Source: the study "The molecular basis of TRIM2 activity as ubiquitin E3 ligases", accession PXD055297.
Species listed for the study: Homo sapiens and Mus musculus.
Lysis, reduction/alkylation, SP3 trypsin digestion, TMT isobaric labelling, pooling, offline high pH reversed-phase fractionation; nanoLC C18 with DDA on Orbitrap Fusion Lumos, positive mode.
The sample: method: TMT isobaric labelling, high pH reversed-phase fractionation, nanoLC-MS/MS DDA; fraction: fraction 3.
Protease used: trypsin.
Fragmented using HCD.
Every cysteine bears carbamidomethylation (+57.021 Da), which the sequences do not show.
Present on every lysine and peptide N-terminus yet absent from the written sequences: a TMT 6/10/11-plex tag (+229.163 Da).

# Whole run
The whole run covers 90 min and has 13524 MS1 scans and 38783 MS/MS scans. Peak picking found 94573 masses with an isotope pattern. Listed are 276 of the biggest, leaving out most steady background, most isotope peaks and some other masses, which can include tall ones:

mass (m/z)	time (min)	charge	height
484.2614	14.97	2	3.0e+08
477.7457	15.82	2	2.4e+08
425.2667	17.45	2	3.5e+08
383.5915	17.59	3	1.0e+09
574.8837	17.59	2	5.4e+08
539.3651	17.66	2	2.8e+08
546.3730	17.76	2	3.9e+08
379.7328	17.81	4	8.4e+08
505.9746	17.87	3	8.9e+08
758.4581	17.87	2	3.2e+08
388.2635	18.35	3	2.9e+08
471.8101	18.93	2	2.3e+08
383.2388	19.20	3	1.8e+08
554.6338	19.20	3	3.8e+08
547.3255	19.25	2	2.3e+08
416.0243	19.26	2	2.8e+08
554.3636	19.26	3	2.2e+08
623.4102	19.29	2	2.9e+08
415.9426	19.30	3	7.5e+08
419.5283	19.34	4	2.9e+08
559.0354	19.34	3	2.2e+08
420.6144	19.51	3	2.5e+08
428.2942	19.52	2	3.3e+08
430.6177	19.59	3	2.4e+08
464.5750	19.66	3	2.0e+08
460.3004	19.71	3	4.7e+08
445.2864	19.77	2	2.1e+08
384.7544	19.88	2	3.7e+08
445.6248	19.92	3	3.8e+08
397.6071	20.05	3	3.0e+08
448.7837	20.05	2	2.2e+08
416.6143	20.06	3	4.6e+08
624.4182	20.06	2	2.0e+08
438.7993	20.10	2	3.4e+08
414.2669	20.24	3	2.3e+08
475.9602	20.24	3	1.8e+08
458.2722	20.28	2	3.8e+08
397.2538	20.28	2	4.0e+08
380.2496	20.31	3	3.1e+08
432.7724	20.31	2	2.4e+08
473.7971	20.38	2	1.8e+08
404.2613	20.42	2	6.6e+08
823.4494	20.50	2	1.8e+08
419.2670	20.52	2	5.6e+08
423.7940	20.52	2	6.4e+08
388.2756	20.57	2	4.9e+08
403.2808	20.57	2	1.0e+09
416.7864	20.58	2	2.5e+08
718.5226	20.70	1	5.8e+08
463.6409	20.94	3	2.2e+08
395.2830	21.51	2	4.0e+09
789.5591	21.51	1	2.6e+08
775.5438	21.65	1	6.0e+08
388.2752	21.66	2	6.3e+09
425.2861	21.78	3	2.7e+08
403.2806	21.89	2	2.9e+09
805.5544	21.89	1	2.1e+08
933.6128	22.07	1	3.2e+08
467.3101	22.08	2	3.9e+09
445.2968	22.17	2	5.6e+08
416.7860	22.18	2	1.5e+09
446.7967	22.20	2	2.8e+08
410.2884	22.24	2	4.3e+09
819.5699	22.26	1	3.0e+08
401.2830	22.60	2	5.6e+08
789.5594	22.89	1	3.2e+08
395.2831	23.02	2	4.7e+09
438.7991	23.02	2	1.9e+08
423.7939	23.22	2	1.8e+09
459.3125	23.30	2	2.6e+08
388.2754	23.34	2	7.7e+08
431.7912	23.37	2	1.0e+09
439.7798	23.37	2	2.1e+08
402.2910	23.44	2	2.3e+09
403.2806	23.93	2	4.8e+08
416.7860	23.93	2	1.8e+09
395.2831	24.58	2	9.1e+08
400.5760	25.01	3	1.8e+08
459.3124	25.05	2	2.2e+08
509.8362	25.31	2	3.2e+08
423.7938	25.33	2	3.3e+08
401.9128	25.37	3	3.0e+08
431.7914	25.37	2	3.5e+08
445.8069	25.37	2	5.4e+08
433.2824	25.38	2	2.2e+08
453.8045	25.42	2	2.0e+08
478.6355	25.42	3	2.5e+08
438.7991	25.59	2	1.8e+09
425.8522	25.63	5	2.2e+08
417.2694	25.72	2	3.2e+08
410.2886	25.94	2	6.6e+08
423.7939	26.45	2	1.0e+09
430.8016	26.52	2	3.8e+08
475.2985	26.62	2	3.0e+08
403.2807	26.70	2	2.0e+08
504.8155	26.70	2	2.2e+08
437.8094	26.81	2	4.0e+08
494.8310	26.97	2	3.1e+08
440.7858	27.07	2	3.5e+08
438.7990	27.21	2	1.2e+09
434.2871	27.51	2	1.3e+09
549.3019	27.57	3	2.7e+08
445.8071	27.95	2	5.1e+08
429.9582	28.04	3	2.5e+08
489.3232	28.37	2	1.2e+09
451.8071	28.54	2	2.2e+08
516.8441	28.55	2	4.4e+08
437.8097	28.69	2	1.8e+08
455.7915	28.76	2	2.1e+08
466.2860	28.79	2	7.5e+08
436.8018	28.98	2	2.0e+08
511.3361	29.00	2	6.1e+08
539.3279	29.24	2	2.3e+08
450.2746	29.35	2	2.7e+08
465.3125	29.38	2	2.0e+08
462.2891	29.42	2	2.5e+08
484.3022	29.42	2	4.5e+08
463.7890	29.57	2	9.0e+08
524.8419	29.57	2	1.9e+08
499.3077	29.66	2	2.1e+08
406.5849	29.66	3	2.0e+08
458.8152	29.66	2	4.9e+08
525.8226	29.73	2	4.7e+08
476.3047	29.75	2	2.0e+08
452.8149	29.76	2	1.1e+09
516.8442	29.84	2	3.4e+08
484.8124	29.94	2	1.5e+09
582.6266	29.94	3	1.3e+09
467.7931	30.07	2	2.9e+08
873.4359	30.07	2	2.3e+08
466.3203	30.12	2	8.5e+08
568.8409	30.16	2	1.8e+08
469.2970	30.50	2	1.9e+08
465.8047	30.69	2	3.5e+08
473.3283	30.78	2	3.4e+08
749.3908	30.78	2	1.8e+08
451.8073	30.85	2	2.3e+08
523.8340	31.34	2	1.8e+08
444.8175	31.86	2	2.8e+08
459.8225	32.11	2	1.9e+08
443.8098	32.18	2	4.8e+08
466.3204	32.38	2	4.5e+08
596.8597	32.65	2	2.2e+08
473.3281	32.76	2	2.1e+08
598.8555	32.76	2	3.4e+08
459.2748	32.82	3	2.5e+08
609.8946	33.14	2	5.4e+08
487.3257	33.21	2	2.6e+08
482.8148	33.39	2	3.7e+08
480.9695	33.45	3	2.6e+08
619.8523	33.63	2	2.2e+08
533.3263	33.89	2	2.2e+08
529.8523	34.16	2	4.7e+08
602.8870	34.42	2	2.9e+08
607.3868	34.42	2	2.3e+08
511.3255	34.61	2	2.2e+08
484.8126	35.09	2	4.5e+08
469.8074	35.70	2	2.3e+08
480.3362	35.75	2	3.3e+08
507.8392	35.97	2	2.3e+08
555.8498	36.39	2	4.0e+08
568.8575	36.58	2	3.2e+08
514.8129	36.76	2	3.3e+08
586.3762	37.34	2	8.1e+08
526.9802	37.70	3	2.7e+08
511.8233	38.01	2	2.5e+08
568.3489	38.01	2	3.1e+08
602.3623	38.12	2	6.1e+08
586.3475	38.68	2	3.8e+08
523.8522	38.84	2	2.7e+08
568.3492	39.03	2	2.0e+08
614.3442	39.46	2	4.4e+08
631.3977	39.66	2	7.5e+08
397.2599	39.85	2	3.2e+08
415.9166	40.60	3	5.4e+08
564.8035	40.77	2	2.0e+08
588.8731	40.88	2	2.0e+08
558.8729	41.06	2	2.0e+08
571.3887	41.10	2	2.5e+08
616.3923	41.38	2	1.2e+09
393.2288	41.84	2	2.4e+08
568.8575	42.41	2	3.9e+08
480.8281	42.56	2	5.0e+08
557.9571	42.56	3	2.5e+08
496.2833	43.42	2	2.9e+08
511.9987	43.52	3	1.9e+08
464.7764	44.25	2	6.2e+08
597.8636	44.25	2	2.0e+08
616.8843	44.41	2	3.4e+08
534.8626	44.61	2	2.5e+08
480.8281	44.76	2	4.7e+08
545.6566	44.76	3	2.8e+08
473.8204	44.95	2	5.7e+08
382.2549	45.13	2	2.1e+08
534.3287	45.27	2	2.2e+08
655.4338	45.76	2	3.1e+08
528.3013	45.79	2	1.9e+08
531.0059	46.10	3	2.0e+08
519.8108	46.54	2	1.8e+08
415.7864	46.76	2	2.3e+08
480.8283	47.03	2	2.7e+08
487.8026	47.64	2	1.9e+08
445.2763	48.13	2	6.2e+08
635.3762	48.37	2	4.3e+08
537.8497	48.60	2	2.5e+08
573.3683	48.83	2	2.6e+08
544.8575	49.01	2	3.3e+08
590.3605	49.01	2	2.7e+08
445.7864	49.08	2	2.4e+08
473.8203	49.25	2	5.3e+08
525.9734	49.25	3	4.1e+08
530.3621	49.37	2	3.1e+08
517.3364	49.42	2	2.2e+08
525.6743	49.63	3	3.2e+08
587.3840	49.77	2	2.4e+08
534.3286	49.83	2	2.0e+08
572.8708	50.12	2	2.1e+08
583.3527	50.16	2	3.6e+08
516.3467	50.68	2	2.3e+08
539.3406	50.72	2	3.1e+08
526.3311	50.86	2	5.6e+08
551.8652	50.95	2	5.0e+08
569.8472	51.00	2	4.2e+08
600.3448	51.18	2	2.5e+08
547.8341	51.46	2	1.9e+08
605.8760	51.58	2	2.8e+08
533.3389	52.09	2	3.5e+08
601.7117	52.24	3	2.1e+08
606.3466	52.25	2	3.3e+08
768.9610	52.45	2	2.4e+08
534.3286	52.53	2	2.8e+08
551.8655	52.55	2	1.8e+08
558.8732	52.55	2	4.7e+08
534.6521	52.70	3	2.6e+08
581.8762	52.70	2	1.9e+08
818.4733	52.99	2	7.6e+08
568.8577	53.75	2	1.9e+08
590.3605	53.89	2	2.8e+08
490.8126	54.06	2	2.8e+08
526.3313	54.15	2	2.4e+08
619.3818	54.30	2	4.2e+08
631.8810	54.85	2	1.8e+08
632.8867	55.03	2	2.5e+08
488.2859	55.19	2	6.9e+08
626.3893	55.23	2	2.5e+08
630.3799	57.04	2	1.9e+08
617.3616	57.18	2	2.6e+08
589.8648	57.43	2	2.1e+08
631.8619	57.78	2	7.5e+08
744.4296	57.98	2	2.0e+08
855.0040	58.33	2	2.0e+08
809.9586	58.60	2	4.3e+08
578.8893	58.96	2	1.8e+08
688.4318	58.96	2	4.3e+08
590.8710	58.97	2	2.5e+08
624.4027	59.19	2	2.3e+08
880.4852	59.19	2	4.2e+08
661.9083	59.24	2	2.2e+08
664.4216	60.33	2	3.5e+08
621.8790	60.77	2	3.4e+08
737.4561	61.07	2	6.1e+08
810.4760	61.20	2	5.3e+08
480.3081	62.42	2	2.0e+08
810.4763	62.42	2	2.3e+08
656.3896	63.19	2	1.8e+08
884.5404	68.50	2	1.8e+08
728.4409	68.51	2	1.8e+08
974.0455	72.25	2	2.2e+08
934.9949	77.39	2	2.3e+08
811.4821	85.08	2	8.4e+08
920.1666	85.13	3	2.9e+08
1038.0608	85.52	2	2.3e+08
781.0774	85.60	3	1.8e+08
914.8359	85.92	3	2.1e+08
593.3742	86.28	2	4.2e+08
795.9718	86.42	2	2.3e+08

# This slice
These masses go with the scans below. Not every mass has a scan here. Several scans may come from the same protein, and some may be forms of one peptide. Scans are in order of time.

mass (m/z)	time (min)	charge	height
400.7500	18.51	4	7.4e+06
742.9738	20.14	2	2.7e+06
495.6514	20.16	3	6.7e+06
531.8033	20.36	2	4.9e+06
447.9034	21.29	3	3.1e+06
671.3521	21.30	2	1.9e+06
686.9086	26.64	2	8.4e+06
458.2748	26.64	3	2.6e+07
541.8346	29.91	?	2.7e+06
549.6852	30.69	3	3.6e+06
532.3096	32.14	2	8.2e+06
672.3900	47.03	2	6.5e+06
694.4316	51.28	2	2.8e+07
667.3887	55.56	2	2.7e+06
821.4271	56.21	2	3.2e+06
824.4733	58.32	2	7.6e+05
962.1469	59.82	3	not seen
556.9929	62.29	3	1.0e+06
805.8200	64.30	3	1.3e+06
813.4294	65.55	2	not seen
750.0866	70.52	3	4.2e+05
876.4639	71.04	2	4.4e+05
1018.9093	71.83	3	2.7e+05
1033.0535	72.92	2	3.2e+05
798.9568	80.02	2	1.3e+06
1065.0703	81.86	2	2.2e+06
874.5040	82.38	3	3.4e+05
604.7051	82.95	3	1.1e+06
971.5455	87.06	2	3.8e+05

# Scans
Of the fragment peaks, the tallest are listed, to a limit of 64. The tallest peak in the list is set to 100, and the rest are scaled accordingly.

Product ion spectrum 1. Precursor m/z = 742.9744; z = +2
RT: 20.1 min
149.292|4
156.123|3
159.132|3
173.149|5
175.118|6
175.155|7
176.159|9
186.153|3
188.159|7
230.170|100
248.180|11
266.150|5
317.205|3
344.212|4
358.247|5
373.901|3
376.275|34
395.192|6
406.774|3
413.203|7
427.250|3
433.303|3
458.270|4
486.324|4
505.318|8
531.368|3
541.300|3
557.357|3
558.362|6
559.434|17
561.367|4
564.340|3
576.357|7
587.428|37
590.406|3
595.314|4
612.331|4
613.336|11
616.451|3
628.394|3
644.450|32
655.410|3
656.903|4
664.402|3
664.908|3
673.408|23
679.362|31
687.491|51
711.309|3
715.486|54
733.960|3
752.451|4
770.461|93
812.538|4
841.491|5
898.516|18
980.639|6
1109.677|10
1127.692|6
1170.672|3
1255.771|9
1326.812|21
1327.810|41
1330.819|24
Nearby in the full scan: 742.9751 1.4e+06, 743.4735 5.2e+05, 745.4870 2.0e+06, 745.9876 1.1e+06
Putative peptide: KGAPPAEK, probability 99%
Marked peaks: 376.28: y1 +K | 505.32: y2 +E | 576.36: y3 +A | 673.41: y4 +P | 770.46: y5 +P | 841.49: y6 +A | 898.52: y7 +G | 587.43: b1 +K | 644.45: b2 +G | 715.49: b3 +A | 812.54: b4 +P | 406.77: b4++ | 1109.68: b7 +PAE | 752.45: y5-H2O | 559.43: a1 | 616.45: a2 | 687.49: a3 | 266.15: int(APP) | 395.19: int(PPAE) | 230.17: whole tag

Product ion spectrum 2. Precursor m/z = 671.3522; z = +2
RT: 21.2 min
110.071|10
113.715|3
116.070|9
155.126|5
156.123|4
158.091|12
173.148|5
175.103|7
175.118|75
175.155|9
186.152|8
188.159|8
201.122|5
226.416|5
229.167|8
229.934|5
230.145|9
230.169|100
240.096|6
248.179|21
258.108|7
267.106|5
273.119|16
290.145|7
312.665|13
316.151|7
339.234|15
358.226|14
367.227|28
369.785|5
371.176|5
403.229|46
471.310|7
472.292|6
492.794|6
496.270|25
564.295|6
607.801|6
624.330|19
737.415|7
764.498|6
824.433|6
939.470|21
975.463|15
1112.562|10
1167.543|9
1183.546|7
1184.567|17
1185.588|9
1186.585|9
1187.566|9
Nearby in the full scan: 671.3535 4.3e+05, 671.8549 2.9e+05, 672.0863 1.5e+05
Putative peptide: HEQISDLDR, probability 99%
Marked peaks: 175.12: y1 +R | 290.15: y2 +D | 403.23: y3 +L | 975.46: y8 | 367.23: b1 +H | 496.27: b2 +E | 624.33: b3 +Q | 737.42: b4 +I | 824.43: b5 +S | 939.47: b6 +D | 158.09: y1-NH3 | 273.12: y2-NH3 | 339.23: a1 | 201.12: int(IS) | 240.10: int(EQ-H2O) | 258.11: int(EQ) | 316.15: int(ISD) | 110.07: Imm-H | 230.17: whole tag

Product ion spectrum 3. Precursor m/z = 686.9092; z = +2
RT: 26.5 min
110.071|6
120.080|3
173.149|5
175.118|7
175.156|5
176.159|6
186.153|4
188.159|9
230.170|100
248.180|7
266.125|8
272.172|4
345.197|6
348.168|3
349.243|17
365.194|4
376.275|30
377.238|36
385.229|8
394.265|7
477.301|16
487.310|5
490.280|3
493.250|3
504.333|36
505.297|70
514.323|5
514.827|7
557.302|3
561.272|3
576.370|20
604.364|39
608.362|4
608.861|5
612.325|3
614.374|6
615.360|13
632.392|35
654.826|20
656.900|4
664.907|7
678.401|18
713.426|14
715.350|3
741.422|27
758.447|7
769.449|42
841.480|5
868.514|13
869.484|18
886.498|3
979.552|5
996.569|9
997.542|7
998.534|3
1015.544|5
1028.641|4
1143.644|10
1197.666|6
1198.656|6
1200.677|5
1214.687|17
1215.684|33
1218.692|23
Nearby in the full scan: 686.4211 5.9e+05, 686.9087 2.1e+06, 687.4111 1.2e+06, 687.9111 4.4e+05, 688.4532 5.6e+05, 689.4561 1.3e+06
Putative peptide: FQVHQQK, probability 99%
Marked peaks: 376.28: y1 +K | 504.33: y2 +Q | 632.39: y3 +Q | 769.45: y4 +H | 385.23: y4++ | 868.51: y5 +V | 996.57: y6 +Q | 377.24: b1 +F | 505.30: b2 +Q | 604.36: b3 +V | 741.42: b4 +H | 869.48: b5 +Q | 997.54: b6 +Q | 487.31: y2-NH3 | 615.36: y3-NH3 | 979.55: y6-NH3 | 490.28: y6-NH3++ | 349.24: a1 | 477.30: a2 | 576.37: a3 | 713.43: a4 | 266.13: int(HQ) | 365.19: int(QVH) | 493.25: int(QVHQ) | 110.07: Imm-H | 120.08: Imm-F | 230.17: whole tag

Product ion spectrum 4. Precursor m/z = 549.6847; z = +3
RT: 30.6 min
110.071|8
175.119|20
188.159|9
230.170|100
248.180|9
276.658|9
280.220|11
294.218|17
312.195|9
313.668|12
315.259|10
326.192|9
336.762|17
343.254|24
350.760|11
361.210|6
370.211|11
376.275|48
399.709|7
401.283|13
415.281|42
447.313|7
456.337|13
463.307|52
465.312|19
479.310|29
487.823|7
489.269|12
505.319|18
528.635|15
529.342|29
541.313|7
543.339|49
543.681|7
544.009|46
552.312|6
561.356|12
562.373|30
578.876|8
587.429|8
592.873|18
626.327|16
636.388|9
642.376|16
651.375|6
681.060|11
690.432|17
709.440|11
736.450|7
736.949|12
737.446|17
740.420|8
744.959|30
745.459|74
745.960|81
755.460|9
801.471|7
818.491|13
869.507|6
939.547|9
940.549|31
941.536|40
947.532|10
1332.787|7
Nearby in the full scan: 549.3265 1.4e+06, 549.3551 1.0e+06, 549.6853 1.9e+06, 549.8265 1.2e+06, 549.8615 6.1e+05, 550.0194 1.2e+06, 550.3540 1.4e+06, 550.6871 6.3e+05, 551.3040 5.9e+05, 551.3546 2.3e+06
Putative peptide: KIEQQVSK, probability 99%
Marked peaks: 376.28: y1 +K | 463.31: y2 +S | 562.37: y3 +V | 690.43: y4 +Q | 818.49: y5 +Q | 947.53: y6 +E | 587.43: b1 +K | 294.22: b1++ | 350.76: b2++ +I | 415.28: b3++ +E | 479.31: b4++ +Q | 543.34: b5++ +Q | 592.87: b6++ +V | 636.39: b7++ +S | 801.47: y5-NH3 | 543.68: parent-H2O+++ | 544.01: parent-NH3+++ | 230.17: whole tag

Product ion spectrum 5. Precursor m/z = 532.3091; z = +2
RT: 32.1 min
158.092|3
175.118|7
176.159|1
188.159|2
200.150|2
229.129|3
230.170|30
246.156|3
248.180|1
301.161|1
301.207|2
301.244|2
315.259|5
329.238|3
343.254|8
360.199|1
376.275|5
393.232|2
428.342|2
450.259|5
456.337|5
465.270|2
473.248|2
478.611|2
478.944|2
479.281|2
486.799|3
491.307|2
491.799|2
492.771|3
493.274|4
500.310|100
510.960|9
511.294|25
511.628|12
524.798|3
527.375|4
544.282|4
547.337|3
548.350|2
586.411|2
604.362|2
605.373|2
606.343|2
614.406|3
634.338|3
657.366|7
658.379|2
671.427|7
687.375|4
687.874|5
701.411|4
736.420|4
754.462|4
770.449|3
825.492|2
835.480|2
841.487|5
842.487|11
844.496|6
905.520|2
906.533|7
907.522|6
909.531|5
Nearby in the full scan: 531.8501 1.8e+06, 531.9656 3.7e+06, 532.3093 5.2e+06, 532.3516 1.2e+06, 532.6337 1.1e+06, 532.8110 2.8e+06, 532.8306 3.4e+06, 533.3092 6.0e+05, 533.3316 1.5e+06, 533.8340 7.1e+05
Putative peptide: LLGASM[Oxidation]AR, probability 70%
Marked peaks: 175.12: y1 +R | 246.16: y2 +A | 343.25: b1 +L | 456.34: b2 +L | 671.43: b5 +GAS | 158.09: y1-NH3 | 229.13: y2-NH3 | 544.28: y6-CH4SO | 657.37: y7-CH4SO | 754.46: b6-CH4SO | 315.26: a1 | 428.34: a2 | 500.31: parent-CH4SO++ | 230.17: whole tag

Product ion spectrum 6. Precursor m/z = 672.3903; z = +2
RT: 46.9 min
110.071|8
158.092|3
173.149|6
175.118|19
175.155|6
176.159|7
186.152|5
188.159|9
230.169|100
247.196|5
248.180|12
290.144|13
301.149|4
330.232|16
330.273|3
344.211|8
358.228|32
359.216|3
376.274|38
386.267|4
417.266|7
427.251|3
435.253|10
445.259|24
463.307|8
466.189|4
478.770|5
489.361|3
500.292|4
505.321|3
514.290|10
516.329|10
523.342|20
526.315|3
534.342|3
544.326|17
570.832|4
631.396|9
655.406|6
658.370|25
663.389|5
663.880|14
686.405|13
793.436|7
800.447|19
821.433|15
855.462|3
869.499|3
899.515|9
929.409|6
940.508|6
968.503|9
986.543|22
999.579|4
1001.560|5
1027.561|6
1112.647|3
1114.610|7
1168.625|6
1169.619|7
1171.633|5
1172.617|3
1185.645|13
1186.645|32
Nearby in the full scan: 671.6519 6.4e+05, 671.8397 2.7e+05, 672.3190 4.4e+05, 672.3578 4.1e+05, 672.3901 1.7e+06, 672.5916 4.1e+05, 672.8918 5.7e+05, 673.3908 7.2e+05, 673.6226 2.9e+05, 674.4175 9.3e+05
Putative peptide: QSVNYFK, probability 99%
Marked peaks: 376.27: y1 +K | 523.34: y2 +F | 686.41: y3 +Y | 800.45: y4 +N | 899.52: y5 +V | 986.54: y6 +S | 358.23: b1 +Q | 445.26: b2 +S | 544.33: b3 +V | 658.37: b4 +N | 821.43: b5 +Y | 968.50: b6 +F | 427.25: b2-H2O | 526.32: b3-H2O | 330.23: a1 | 417.27: a2 | 516.33: a3 | 793.44: a5 | 940.51: a6 | 663.39: parent-H2O++ | 663.88: parent-NH3++ | 301.15: int(SVN) | 230.17: whole tag

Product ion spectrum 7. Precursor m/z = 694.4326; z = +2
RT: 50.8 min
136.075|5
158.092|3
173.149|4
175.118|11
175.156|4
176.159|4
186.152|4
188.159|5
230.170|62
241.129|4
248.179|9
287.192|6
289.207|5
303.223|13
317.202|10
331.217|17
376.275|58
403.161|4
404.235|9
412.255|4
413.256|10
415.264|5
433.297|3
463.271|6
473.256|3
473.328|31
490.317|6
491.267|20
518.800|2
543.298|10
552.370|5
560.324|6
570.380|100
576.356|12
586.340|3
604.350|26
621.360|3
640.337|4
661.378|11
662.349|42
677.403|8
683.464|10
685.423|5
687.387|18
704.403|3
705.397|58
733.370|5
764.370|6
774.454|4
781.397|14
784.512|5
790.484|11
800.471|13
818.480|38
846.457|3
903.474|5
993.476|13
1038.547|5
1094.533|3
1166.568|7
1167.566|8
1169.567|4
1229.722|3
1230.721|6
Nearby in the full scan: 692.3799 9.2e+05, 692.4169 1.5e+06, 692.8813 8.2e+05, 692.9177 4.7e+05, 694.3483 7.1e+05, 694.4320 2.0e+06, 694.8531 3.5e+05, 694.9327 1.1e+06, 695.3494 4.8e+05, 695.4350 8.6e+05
Putative peptide: SSSLTLPPK, probability 99%
Marked peaks: 376.28: y1 +K | 473.33: y2 +P | 570.38: y3 +P | 683.46: y4 +L | 784.51: y5 +T | 317.20: b1 +S | 404.24: b2 +S | 491.27: b3 +S | 604.35: b4 +L | 705.40: b5 +T | 818.48: b6 +L | 552.37: y3-H2O | 473.26: b3-H2O | 586.34: b4-H2O | 687.39: b5-H2O | 800.47: b6-H2O | 289.21: a1 | 463.27: a3 | 576.36: a4 | 677.40: a5 | 790.48: a6 | 685.42: parent-H2O++ | 230.17: whole tag

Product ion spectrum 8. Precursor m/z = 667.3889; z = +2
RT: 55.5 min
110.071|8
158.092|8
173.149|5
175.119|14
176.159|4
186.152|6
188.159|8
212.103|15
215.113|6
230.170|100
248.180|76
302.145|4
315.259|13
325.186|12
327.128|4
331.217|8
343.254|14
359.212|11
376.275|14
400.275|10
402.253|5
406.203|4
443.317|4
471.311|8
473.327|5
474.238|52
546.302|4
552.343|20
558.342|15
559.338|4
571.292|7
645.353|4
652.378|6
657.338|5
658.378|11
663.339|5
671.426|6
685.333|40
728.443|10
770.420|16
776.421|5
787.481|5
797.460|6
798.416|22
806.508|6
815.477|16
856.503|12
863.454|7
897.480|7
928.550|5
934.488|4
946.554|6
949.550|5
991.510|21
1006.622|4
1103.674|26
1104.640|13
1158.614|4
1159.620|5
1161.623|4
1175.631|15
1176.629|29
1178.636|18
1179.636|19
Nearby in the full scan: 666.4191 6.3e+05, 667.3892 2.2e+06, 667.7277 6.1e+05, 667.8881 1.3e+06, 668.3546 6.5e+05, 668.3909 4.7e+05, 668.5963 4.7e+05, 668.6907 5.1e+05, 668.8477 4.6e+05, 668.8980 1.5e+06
Putative peptide: LGASLGSLSSGR, probability 99%
Marked peaks: 175.12: y1 +R | 406.20: y4 +SSG | 663.34: y7 +GSL | 776.42: y8 +L | 863.45: y9 +S | 934.49: y10 +A | 991.51: y11 +G | 343.25: b1 +L | 400.28: b2 +G | 471.31: b3 +A | 558.34: b4 +S | 671.43: b5 +L | 728.44: b6 +G | 815.48: b7 +S | 158.09: y1-NH3 | 215.11: y2-NH3 | 302.15: y3-NH3 | 797.46: b7-H2O | 315.26: a1 | 443.32: a3 | 787.48: a7 | 658.38: parent-H2O++ | 230.17: whole tag

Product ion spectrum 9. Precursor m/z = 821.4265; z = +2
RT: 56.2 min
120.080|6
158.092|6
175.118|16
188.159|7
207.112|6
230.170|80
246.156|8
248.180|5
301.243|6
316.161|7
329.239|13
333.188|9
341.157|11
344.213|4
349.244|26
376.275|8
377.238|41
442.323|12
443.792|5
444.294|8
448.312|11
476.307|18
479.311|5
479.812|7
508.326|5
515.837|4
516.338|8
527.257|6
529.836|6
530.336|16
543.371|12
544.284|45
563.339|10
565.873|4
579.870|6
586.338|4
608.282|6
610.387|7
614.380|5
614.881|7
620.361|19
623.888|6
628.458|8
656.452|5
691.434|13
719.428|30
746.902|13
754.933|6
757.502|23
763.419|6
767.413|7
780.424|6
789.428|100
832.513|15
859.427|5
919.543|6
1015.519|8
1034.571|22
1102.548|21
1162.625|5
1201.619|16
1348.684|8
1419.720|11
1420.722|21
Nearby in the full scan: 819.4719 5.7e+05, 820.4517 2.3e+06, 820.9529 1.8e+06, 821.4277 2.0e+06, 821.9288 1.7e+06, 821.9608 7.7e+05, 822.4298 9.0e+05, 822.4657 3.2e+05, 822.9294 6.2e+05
Putative peptide: FVSGVLSDQM[Oxidation]SAR, probability 99%
Marked peaks: 175.12: y1 +R | 246.16: y2 +A | 333.19: y3 +S | 608.28: y5 +QM[Oxidation] | 377.24: b1 +F | 476.31: b2 +V | 563.34: b3 +S | 620.36: b4 +G | 719.43: b5 +V | 832.51: b6 +L | 919.54: b7 +S | 1034.57: b8 +D | 1162.63: b9 +Q | 158.09: y1-NH3 | 316.16: y3-NH3 | 544.28: y5-CH4SO | 859.43: y8-CH4SO | 1015.52: y10-CH4SO | 1102.55: y11-CH4SO | 1201.62: y12-CH4SO | 349.24: a1 | 448.31: a2 | 691.43: a5 | 789.43: parent-CH4SO++ | 120.08: Imm-F | 230.17: whole tag

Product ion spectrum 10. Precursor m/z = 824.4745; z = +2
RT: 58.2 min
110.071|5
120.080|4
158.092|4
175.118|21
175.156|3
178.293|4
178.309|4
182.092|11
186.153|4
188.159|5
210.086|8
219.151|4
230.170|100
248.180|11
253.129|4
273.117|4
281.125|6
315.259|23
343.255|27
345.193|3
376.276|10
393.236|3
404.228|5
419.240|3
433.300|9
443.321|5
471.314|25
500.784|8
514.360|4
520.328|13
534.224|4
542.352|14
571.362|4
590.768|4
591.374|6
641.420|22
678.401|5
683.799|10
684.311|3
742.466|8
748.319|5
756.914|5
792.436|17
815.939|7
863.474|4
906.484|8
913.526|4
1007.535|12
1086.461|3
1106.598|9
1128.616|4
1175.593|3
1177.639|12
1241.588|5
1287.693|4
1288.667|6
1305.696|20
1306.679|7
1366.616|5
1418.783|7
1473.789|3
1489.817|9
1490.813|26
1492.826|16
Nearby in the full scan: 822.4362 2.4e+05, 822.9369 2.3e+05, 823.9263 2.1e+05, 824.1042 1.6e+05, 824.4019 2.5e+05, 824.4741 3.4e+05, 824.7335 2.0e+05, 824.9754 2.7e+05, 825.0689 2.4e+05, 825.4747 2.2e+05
Putative peptide: IQAVTGNSQVFVR, probability 99%
Marked peaks: 175.12: y1 +R | 520.33: y4 +VFV | 906.48: y8 | 1007.54: y9 +T | 1106.60: y10 +V | 1177.64: y11 +A | 1305.70: y12 +Q | 343.26: b1 +I | 471.31: b2 +Q | 542.35: b3 +A | 641.42: b4 +V | 742.47: b5 +T | 913.53: b7 +GN | 1128.62: b9 +SQ | 158.09: y1-NH3 | 404.23: y3-NH3 | 1287.69: y12-H2O | 1288.67: y12-NH3 | 315.26: a1 | 443.32: a2 | 514.36: a3 | 120.08: Imm-F | 230.17: whole tag

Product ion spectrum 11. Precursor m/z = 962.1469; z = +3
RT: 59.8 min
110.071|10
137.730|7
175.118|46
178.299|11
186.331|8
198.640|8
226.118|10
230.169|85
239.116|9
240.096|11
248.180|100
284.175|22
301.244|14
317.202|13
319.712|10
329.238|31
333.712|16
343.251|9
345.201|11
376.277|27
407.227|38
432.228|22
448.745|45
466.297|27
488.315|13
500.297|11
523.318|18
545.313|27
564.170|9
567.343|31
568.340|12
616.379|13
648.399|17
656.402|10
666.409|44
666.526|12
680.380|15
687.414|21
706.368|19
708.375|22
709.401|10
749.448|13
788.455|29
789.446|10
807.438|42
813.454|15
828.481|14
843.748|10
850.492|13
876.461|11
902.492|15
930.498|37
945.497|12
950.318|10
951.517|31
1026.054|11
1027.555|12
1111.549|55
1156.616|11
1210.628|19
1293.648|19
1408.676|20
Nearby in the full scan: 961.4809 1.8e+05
Putative peptide: VHTVM[Oxidation]TLEQQDM[Oxidation]VCYTAQTLVR, probability 99%
Marked peaks: 175.12: y1 +R | 488.32: y4 +TLV | 616.38: y5 +Q | 687.41: y6 +A | 788.46: y7 +T | 951.52: y8 +Y | 1111.55: y9 +C | 1210.63: y10 +V | 329.24: b1 +V | 466.30: b2 +H | 567.34: b3 +T | 284.18: b3++ | 666.41: b4 +V | 333.71: b4++ | 813.45: b5 +M[Oxidation] | 407.23: b5++ | 1156.62: b8 +TLE | 1408.68: y12-CH4SO | 648.40: b4-H2O | 749.45: b5-CH4SO | 850.49: b6-CH4SO | 448.75: b6-H2O++ | 301.24: a1 | 110.07: Imm-H | 230.17: whole tag

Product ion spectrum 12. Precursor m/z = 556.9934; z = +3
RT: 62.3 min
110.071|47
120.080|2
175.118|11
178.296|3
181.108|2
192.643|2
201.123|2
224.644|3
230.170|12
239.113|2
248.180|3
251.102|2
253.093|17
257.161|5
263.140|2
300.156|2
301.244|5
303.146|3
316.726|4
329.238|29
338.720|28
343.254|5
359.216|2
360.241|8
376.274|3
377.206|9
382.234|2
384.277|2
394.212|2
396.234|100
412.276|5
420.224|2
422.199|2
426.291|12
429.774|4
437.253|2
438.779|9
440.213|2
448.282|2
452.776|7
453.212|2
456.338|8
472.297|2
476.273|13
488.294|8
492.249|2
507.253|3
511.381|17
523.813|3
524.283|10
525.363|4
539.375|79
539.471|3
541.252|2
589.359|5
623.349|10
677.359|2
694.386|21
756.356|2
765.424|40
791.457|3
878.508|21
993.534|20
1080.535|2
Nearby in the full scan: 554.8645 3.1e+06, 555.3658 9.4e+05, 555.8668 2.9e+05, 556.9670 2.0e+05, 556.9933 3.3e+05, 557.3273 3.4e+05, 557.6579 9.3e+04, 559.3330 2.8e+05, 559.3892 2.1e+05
Putative peptide: VPIHDIAAVSYVR, probability 99%
Marked peaks: 175.12: y1 +R | 437.25: y3 +YV | 524.28: y4 +S | 623.35: y5 +V | 694.39: y6 +A | 765.42: y7 +A | 878.51: y8 +I | 993.53: y9 +D | 329.24: b1 +V | 426.29: b2 +P | 539.38: b3 +I | 338.72: b4++ +H | 791.46: b5 +D | 396.23: b5++ | 452.78: b6++ +I | 488.29: b7++ +A | 523.81: b8++ +A | 257.16: y2-NH3 | 420.22: y3-NH3 | 507.25: y4-NH3 | 677.36: y6-NH3 | 301.24: a1 | 511.38: a3 | 251.10: int(SY) | 253.09: int(HD) | 263.14: int(YV) | 300.16: int(DIA) | 110.07: Imm-H | 230.17: whole tag

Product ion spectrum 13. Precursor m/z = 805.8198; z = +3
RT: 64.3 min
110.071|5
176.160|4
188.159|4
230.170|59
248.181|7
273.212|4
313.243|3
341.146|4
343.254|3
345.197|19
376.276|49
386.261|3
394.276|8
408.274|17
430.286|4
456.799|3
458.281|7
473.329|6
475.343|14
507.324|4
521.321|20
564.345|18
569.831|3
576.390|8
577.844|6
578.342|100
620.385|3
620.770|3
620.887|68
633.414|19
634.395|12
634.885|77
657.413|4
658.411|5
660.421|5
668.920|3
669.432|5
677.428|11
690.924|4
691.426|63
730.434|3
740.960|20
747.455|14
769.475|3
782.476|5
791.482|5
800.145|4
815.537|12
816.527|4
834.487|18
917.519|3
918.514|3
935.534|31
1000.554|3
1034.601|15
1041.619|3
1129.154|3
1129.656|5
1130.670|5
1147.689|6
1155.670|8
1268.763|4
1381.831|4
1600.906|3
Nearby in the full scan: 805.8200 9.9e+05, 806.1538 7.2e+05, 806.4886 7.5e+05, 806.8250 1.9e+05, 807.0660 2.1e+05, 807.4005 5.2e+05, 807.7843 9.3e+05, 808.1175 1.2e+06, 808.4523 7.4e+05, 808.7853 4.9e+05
Putative peptide: DLKPENILVTSNGTVK, probability 99%
Marked peaks: 376.28: y1 +K | 475.34: y2 +V | 576.39: y3 +T | 633.41: y4 +G | 747.46: y5 +N | 834.49: y6 +S | 935.53: y7 +T | 1034.60: y8 +V | 1147.69: y9 +L | 1600.91: y13 | 345.20: b1 +D | 458.28: b2 +L | 815.54: b3 +K | 408.27: b3++ | 456.80: b4++ +P | 521.32: b5++ +E | 1155.67: b6 +N | 578.34: b6++ | 1268.76: b7 +I | 634.89: b7++ | 691.43: b8++ +L | 740.96: b9++ +V | 791.48: b10++ +T | 730.43: y5-NH3 | 917.52: y7-H2O | 918.51: y7-NH3 | 1130.67: y9-NH3 | 569.83: b6-NH3++ | 782.48: b10-H2O++ | 430.29: a2 | 800.15: parent-NH3+++ | 341.15: int(PEN) | 230.17: whole tag

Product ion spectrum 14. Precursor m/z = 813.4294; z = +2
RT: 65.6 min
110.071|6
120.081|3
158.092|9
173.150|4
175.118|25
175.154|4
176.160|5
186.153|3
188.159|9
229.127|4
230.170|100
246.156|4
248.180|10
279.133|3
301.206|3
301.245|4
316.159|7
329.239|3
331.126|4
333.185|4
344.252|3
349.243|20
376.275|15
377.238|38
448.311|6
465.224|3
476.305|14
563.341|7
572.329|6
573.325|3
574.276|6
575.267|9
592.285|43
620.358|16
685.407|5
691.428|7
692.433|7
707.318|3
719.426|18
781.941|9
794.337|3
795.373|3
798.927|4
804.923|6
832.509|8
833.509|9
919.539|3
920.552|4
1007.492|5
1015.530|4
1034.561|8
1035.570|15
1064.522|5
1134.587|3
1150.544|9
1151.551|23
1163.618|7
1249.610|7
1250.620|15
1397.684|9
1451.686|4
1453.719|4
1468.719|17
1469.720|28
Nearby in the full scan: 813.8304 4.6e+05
Compared with scan 9, the neutral mass is about 15.99 Da lighter. The peaks in common include scan 9's b4, b5, b6, b7, b8, y1, y2 and y3. Moved by the same mass: scan 9's y5 to 592.29.
Putative peptide: FVSGVLSDQMSAR, probability 99%
Marked peaks: 175.12: y1 +R | 246.16: y2 +A | 333.19: y3 +S | 592.29: y5 +QM | 707.32: y6 +D | 794.34: y7 +S | 1150.54: y11 | 1249.61: y12 +V | 377.24: b1 +F | 476.31: b2 +V | 563.34: b3 +S | 620.36: b4 +G | 719.43: b5 +V | 832.51: b6 +L | 919.54: b7 +S | 1034.56: b8 +D | 158.09: y1-NH3 | 229.13: y2-NH3 | 316.16: y3-NH3 | 574.28: y5-H2O | 575.27: y5-NH3 | 349.24: a1 | 448.31: a2 | 691.43: a5 | 804.92: parent-NH3++ | 331.13: int(SDQ) | 120.08: Imm-F | 230.17: whole tag

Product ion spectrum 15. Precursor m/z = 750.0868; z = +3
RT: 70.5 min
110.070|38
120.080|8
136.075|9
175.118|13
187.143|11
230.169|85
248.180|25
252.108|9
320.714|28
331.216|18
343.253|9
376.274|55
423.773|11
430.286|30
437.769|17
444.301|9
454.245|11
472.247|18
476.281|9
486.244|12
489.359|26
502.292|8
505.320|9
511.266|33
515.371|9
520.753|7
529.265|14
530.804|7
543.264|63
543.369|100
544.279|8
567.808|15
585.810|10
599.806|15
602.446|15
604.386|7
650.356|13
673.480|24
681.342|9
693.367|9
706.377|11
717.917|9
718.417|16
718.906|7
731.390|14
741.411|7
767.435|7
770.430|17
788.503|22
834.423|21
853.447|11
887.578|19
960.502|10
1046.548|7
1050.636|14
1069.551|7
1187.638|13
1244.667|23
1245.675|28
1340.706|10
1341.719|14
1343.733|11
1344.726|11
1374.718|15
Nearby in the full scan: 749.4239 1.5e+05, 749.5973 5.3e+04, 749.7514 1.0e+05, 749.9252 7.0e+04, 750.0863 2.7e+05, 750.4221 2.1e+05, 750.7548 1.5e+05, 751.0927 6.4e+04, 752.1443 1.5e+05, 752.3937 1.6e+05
Putative peptide: EIM[Oxidation]SQHNIYVDALLK, probability 98%
Marked peaks: 376.27: y1 +K | 489.36: y2 +L | 602.45: y3 +L | 673.48: y4 +A | 788.50: y5 +D | 887.58: y6 +V | 1050.64: y7 +Y | 834.42: b5 | 486.24: b6++ +H | 543.26: b7++ +N | 599.81: b8++ +I | 681.34: b9++ +Y | 331.22: a1 | 444.30: a2 | 110.07: Imm-H | 136.08: Imm-Y | 230.17: whole tag

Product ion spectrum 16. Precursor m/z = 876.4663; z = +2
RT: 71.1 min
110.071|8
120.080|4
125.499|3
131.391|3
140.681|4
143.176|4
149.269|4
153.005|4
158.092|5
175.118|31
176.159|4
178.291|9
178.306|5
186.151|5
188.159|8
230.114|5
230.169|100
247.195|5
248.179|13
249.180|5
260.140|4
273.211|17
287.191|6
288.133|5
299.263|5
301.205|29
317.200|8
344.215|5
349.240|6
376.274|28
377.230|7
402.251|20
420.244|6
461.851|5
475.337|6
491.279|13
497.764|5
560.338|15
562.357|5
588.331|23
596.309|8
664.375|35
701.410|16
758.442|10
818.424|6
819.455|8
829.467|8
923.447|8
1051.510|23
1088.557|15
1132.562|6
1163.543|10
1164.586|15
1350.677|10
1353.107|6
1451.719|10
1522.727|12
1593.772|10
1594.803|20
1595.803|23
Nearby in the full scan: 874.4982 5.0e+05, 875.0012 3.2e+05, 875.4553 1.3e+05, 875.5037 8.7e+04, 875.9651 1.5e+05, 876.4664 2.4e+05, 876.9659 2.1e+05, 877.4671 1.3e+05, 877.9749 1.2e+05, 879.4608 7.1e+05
Putative peptide: ATWIGASGDQTFLR, probability 99%
Marked peaks: 175.12: y1 +R | 664.38: y5 | 923.45: y8 +SGD | 1051.51: y10 +GA | 1164.59: y11 +I | 1350.68: y12 +W | 1451.72: y13 +T | 301.21: b1 +A | 402.25: b2 +T | 588.33: b3 +W | 701.41: b4 +I | 758.44: b5 +G | 829.47: b6 +A | 1088.56: b9 +SGD | 158.09: y1-NH3 | 818.42: y7-H2O | 273.21: a1 | 560.34: a3 | 230.11: int(QT) | 288.13: int(TW) | 120.08: Imm-F | 230.17: whole tag

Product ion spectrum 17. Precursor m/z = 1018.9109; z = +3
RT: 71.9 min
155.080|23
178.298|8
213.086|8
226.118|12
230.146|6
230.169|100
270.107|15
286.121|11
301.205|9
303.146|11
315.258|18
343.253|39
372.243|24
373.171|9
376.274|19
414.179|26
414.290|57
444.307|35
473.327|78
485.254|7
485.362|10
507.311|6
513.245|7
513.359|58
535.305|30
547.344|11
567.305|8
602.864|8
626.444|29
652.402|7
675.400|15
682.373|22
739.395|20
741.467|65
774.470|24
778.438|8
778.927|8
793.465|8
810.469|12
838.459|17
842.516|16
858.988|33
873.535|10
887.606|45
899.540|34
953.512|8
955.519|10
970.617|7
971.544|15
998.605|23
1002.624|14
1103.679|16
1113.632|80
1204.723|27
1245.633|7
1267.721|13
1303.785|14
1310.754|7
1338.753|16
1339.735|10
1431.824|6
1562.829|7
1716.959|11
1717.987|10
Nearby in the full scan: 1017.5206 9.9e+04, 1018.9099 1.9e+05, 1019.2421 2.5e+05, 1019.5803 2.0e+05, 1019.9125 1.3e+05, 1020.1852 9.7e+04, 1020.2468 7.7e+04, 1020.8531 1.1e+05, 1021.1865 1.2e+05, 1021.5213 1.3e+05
Putative peptide: IAVLDTGVDPGAPGMQVTTDGKPK, probability 99%
Marked peaks: 376.27: y1 +K | 473.33: y2 +P | 887.61: y4 +GK | 444.31: y4++ | 1002.62: y5 +D | 1103.68: y6 +T | 1204.72: y7 +T | 602.86: y7++ | 1303.79: y8 +V | 652.40: y8++ | 810.47: y11++ +GMQ | 1716.96: y12 +P | 858.99: y12++ | 971.54: y15++ +PGA | 343.25: b1 +I | 414.29: b2 +A | 513.36: b3 +V | 626.44: b4 +L | 741.47: b5 +D | 842.52: b6 +T | 899.54: b7 +G | 998.61: b8 +V | 1113.63: b9 +D | 1338.75: b12 +PGA | 315.26: a1 | 485.36: a3 | 970.62: a8 | 1310.75: a12 | 155.08: int(PG) | 213.09: int(DP) | 226.12: int(PGA) | 270.11: int(DPG) | 286.12: int(PGM) | 373.17: int(DTGV) | 414.18: int(PGMQ) | 513.25: int(PGMQV) | 230.17: whole tag

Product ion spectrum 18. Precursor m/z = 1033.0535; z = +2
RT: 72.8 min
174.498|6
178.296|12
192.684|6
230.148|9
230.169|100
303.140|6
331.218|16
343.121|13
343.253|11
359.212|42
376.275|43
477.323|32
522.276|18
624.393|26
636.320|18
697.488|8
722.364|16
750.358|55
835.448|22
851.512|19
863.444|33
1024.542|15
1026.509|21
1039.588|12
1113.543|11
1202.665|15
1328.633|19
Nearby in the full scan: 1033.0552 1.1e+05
Putative peptide: EYNNIYSTNIFTK, probability 99%
Marked peaks: 376.28: y1 +K | 477.32: y2 +T | 624.39: y3 +F | 851.51: y5 +NI | 1039.59: y7 +ST | 1202.67: y8 +Y | 359.21: b1 +E | 522.28: b2 +Y | 636.32: b3 +N | 750.36: b4 +N | 863.44: b5 +I | 1026.51: b6 +Y | 1113.54: b7 +S | 1328.63: b9 +TN | 331.22: a1 | 722.36: a4 | 835.45: a5 | 1024.54: parent-NH3++ | 230.17: whole tag

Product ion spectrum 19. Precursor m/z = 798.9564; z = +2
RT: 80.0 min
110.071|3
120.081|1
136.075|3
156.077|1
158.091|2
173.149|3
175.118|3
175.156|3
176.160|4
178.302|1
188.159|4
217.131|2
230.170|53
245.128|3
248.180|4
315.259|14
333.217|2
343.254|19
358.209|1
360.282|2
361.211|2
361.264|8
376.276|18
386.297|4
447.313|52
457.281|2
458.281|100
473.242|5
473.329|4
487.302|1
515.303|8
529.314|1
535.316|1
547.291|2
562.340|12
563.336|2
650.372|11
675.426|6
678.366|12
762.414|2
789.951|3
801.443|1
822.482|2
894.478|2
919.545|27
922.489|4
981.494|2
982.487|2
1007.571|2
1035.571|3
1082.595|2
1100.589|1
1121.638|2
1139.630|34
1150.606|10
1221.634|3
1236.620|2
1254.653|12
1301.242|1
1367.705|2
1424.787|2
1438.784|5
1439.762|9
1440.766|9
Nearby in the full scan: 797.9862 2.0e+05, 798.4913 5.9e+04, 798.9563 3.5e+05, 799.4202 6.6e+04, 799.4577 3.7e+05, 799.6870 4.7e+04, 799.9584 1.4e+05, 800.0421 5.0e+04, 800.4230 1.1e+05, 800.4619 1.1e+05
Putative peptide: LN[Deamidated]GYPFLDAK, probability 99%
Marked peaks: 376.28: y1 +K | 447.31: y2 +A | 562.34: y3 +D | 675.43: y4 +L | 919.55: y6 +PF | 1139.63: y8 +GY | 1254.65: y9 +N[Deamidated] | 343.25: b1 +L | 458.28: b2 +N[Deamidated] | 515.30: b3 +G | 678.37: b4 +Y | 922.49: b6 +PF | 1035.57: b7 +L | 1150.61: b8 +D | 1221.63: b9 +A | 315.26: a1 | 650.37: a4 | 1007.57: a7 | 789.95: parent-H2O++ | 245.13: int(PF) | 473.24: int(PFLD) | 120.08: Imm-F | 136.08: Imm-Y | 230.17: whole tag

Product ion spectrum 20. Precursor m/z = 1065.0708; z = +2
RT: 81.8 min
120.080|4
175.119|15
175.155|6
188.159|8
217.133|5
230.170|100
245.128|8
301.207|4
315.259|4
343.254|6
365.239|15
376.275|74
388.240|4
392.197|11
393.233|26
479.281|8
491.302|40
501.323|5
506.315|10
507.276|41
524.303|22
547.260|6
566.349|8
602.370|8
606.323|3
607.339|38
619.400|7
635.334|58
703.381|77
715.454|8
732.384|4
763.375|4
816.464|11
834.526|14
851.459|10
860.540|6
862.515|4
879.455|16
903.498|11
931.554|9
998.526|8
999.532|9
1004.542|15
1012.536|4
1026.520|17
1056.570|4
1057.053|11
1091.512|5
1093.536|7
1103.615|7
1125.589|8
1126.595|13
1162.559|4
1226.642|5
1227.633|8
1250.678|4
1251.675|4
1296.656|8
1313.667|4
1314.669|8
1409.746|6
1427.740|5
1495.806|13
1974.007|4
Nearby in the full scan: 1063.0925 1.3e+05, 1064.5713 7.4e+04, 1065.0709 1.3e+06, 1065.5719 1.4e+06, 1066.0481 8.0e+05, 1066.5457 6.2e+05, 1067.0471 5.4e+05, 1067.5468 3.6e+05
Putative peptide: YNQPFFVTSLPDDK, probability 99%
Marked peaks: 376.28: y1 +K | 491.30: y2 +D | 606.32: y3 +D | 703.38: y4 +P | 816.46: y5 +L | 903.50: y6 +S | 1004.54: y7 +T | 1103.62: y8 +V | 1250.68: y9 +F | 393.23: b1 +Y | 507.28: b2 +N | 635.33: b3 +Q | 732.38: b4 +P | 879.46: b5 +F | 1026.52: b6 +F | 1125.59: b7 +V | 1226.64: b8 +T | 1313.67: b9 +S | 1296.66: b9-NH3 | 365.24: a1 | 479.28: a2 | 607.34: a3 | 851.46: a5 | 998.53: a6 | 217.13: int(PF-CO) | 245.13: int(PF) | 392.20: int(PFF) | 120.08: Imm-F | 230.17: whole tag | 999.53: a6 M+1 | 1251.68: y9 M+1

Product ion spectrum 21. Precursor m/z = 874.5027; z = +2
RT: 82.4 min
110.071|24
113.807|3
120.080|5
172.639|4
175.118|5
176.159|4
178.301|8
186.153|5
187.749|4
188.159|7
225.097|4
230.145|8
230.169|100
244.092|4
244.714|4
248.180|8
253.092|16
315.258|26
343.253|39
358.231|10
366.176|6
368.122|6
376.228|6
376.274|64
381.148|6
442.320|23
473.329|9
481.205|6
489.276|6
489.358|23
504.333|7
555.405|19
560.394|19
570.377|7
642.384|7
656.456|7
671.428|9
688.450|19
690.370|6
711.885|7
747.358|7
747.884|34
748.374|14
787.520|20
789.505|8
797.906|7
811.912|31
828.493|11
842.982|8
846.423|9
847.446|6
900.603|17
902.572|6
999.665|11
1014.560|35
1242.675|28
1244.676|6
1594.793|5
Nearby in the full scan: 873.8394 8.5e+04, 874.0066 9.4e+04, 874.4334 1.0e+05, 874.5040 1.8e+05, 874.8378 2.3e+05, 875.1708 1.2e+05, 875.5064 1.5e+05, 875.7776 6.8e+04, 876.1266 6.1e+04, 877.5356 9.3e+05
Putative peptide: QMEEVLTALQK, probability 99%
Marked peaks: 376.27: y1 +K | 504.33: y2 +Q | 688.45: y4 +AL | 789.51: y5 +T | 902.57: y6 +L | 358.23: b1 +Q | 489.28: b2 +M | 747.36: b4 +EE | 846.42: b5 +V | 1244.68: b9 | 671.43: y4-NH3 | 230.17: whole tag
Further peaks fit a co-eluting peptide: IVITGDADIDHDQVLVQAIK (3+, m/z 874.50): 442.32: b2 | 489.36: y2 | 555.41: b3 | 560.39: y3 | 656.46: b4 | 787.52: y5 | 900.60: y6 | 1014.56: b8 | 1242.68: b10

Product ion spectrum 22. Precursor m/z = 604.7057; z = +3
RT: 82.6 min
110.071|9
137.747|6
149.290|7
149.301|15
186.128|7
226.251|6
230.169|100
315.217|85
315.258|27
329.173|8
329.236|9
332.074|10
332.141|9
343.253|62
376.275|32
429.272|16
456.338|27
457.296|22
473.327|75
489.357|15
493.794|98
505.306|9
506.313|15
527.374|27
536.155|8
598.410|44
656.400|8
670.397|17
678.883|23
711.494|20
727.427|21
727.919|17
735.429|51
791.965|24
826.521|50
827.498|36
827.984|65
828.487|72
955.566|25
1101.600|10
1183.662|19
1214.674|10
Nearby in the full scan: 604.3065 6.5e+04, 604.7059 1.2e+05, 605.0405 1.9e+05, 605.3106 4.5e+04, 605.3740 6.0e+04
Putative peptide: LLAAIDEIDRPK, probability 99%
Marked peaks: 376.28: y1 +K | 473.33: y2 +P | 315.22: y3++ +R | 429.27: y5++ +ID | 493.79: y6++ +E | 1101.60: y7 +D | 678.88: y10++ +AAI | 735.43: y11++ +L | 343.25: b1 +L | 456.34: b2 +L | 527.37: b3 +A | 598.41: b4 +A | 711.49: b5 +I | 826.52: b6 +D | 955.57: b7 +E | 670.40: b10++ +IDR | 727.43: y4-NH3 | 315.26: a1 | 230.17: whole tag

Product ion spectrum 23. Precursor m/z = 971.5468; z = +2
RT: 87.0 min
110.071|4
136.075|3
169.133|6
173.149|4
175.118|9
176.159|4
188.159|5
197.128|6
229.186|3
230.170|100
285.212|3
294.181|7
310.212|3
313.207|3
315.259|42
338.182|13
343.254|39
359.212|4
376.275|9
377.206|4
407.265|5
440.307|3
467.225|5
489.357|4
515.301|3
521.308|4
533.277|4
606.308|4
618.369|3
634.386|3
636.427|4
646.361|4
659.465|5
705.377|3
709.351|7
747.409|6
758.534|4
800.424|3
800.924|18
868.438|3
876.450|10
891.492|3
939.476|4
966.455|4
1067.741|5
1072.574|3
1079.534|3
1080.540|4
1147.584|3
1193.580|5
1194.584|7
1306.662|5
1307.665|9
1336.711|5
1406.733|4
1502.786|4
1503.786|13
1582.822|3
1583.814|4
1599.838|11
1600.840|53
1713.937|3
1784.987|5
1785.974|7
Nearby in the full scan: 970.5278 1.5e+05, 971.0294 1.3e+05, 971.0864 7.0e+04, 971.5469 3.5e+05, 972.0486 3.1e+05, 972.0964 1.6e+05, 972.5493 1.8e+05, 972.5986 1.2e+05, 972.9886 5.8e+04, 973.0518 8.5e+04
Putative peptide: LPPVLNLQELEEYR, probability 99%
Marked peaks: 175.12: y1 +R | 338.18: y2 +Y | 467.23: y3 +E | 709.35: y5 +LE | 966.46: y7 +QE | 1079.53: y8 +L | 1193.58: y9 +N | 1306.66: y10 +L | 1502.79: y12 +PV | 1599.84: y13 +P | 800.42: y13++ | 343.25: b1 +L | 440.31: b2 +P | 636.43: b4 +PV | 1582.82: y13-NH3 | 315.26: a1 | 294.18: int(PPV) | 310.21: int(PVL) | 407.27: int(PPVL) | 521.31: int(PPVLN) | 136.08: Imm-Y | 230.17: whole tag | 1194.58: y9 M+1 | 1583.81: y13-NH3 M+1
Further peaks fit a co-eluting peptide: ESSLTEPVIVGLLK (2+, m/z 972.10): 376.28: y1 | 489.36: y2 | 533.28: b3 | 646.36: b4 | 659.47: y4 | 747.41: b5 | 758.53: y5 | 876.45: b6 | 1067.74: y8 | 1072.57: b8

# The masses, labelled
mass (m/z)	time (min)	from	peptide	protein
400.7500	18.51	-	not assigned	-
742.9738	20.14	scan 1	KGAPPAEK	Preb
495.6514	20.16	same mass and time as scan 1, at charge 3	KGAPPAEK	Preb
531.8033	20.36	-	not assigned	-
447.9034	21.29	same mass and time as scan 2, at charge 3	HEQISDLDR	Tpp2
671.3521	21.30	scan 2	HEQISDLDR	Tpp2
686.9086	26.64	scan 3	FQVHQQK	Preb
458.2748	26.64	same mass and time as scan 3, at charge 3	FQVHQQK	Preb
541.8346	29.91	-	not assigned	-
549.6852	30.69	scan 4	KIEQQVSK	Sgpl1
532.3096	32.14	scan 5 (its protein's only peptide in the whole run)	LLGASM[Oxidation]AR (uncertain)	GALNTL6, if the peptide is right (rests on one peptide)
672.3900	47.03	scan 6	QSVNYFK	Vps50 (or a close relative)
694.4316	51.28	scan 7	SSSLTLPPK	Tpp2
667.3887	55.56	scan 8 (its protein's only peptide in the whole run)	LGASLGSLSSGR	Acox3 (rests on one peptide)
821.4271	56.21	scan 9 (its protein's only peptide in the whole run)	FVSGVLSDQM[Oxidation]SAR	Slc37a4 (rests on one peptide)
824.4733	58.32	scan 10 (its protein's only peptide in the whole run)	IQAVTGNSQVFVR	Rdh11 (rests on one peptide)
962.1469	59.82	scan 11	VHTVM[Oxidation]TLEQQDM[Oxidation]VCYTAQTLVR	Ilf2
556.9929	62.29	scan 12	VPIHDIAAVSYVR	Ccm2
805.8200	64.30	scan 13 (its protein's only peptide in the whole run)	DLKPENILVTSNGTVK	Cdk4 (rests on one peptide)
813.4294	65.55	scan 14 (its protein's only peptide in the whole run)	FVSGVLSDQMSAR	Slc37a4 (rests on one peptide)
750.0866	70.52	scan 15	EIM[Oxidation]SQHNIYVDALLK	Vps50
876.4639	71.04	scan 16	ATWIGASGDQTFLR	Mycbp2
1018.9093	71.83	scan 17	IAVLDTGVDPGAPGMQVTTDGKPK	Tpp2
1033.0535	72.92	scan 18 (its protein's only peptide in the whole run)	EYNNIYSTNIFTK	Arsb (rests on one peptide)
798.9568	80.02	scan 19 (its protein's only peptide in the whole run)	LN[Deamidated]GYPFLDAK	Clcn3 (rests on one peptide)
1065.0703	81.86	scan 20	YNQPFFVTSLPDDK	Tpp2
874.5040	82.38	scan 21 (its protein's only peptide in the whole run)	QMEEVLTALQK	Mis18a (rests on one peptide)
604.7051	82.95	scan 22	LLAAIDEIDRPK	Vps50
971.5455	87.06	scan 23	LPPVLNLQELEEYR	Vps50

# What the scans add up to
- Scans 1 and 3: 2 peptides of Guanine nucleotide-exchange factor SEC12 (Preb, Q9WUQ2). These scans cover residues 95-101 and 119-126 of its 417 residues.
- Scans 2, 7, 17 and 20: 4 peptides of Tripeptidyl-peptidase 2 (Tpp2, Q64514). These scans cover residues 40-63, 894-902 and 936-958 of its 1262 residues.
- Scans 6, 15, 22 and 23: 4 peptides of Syndetin (Vps50, Q8CI71). These scans cover residues 77-90, 444-450, 807-821 and 952-963 of its 964 residues. 1 of the peptides could also come from a close relative.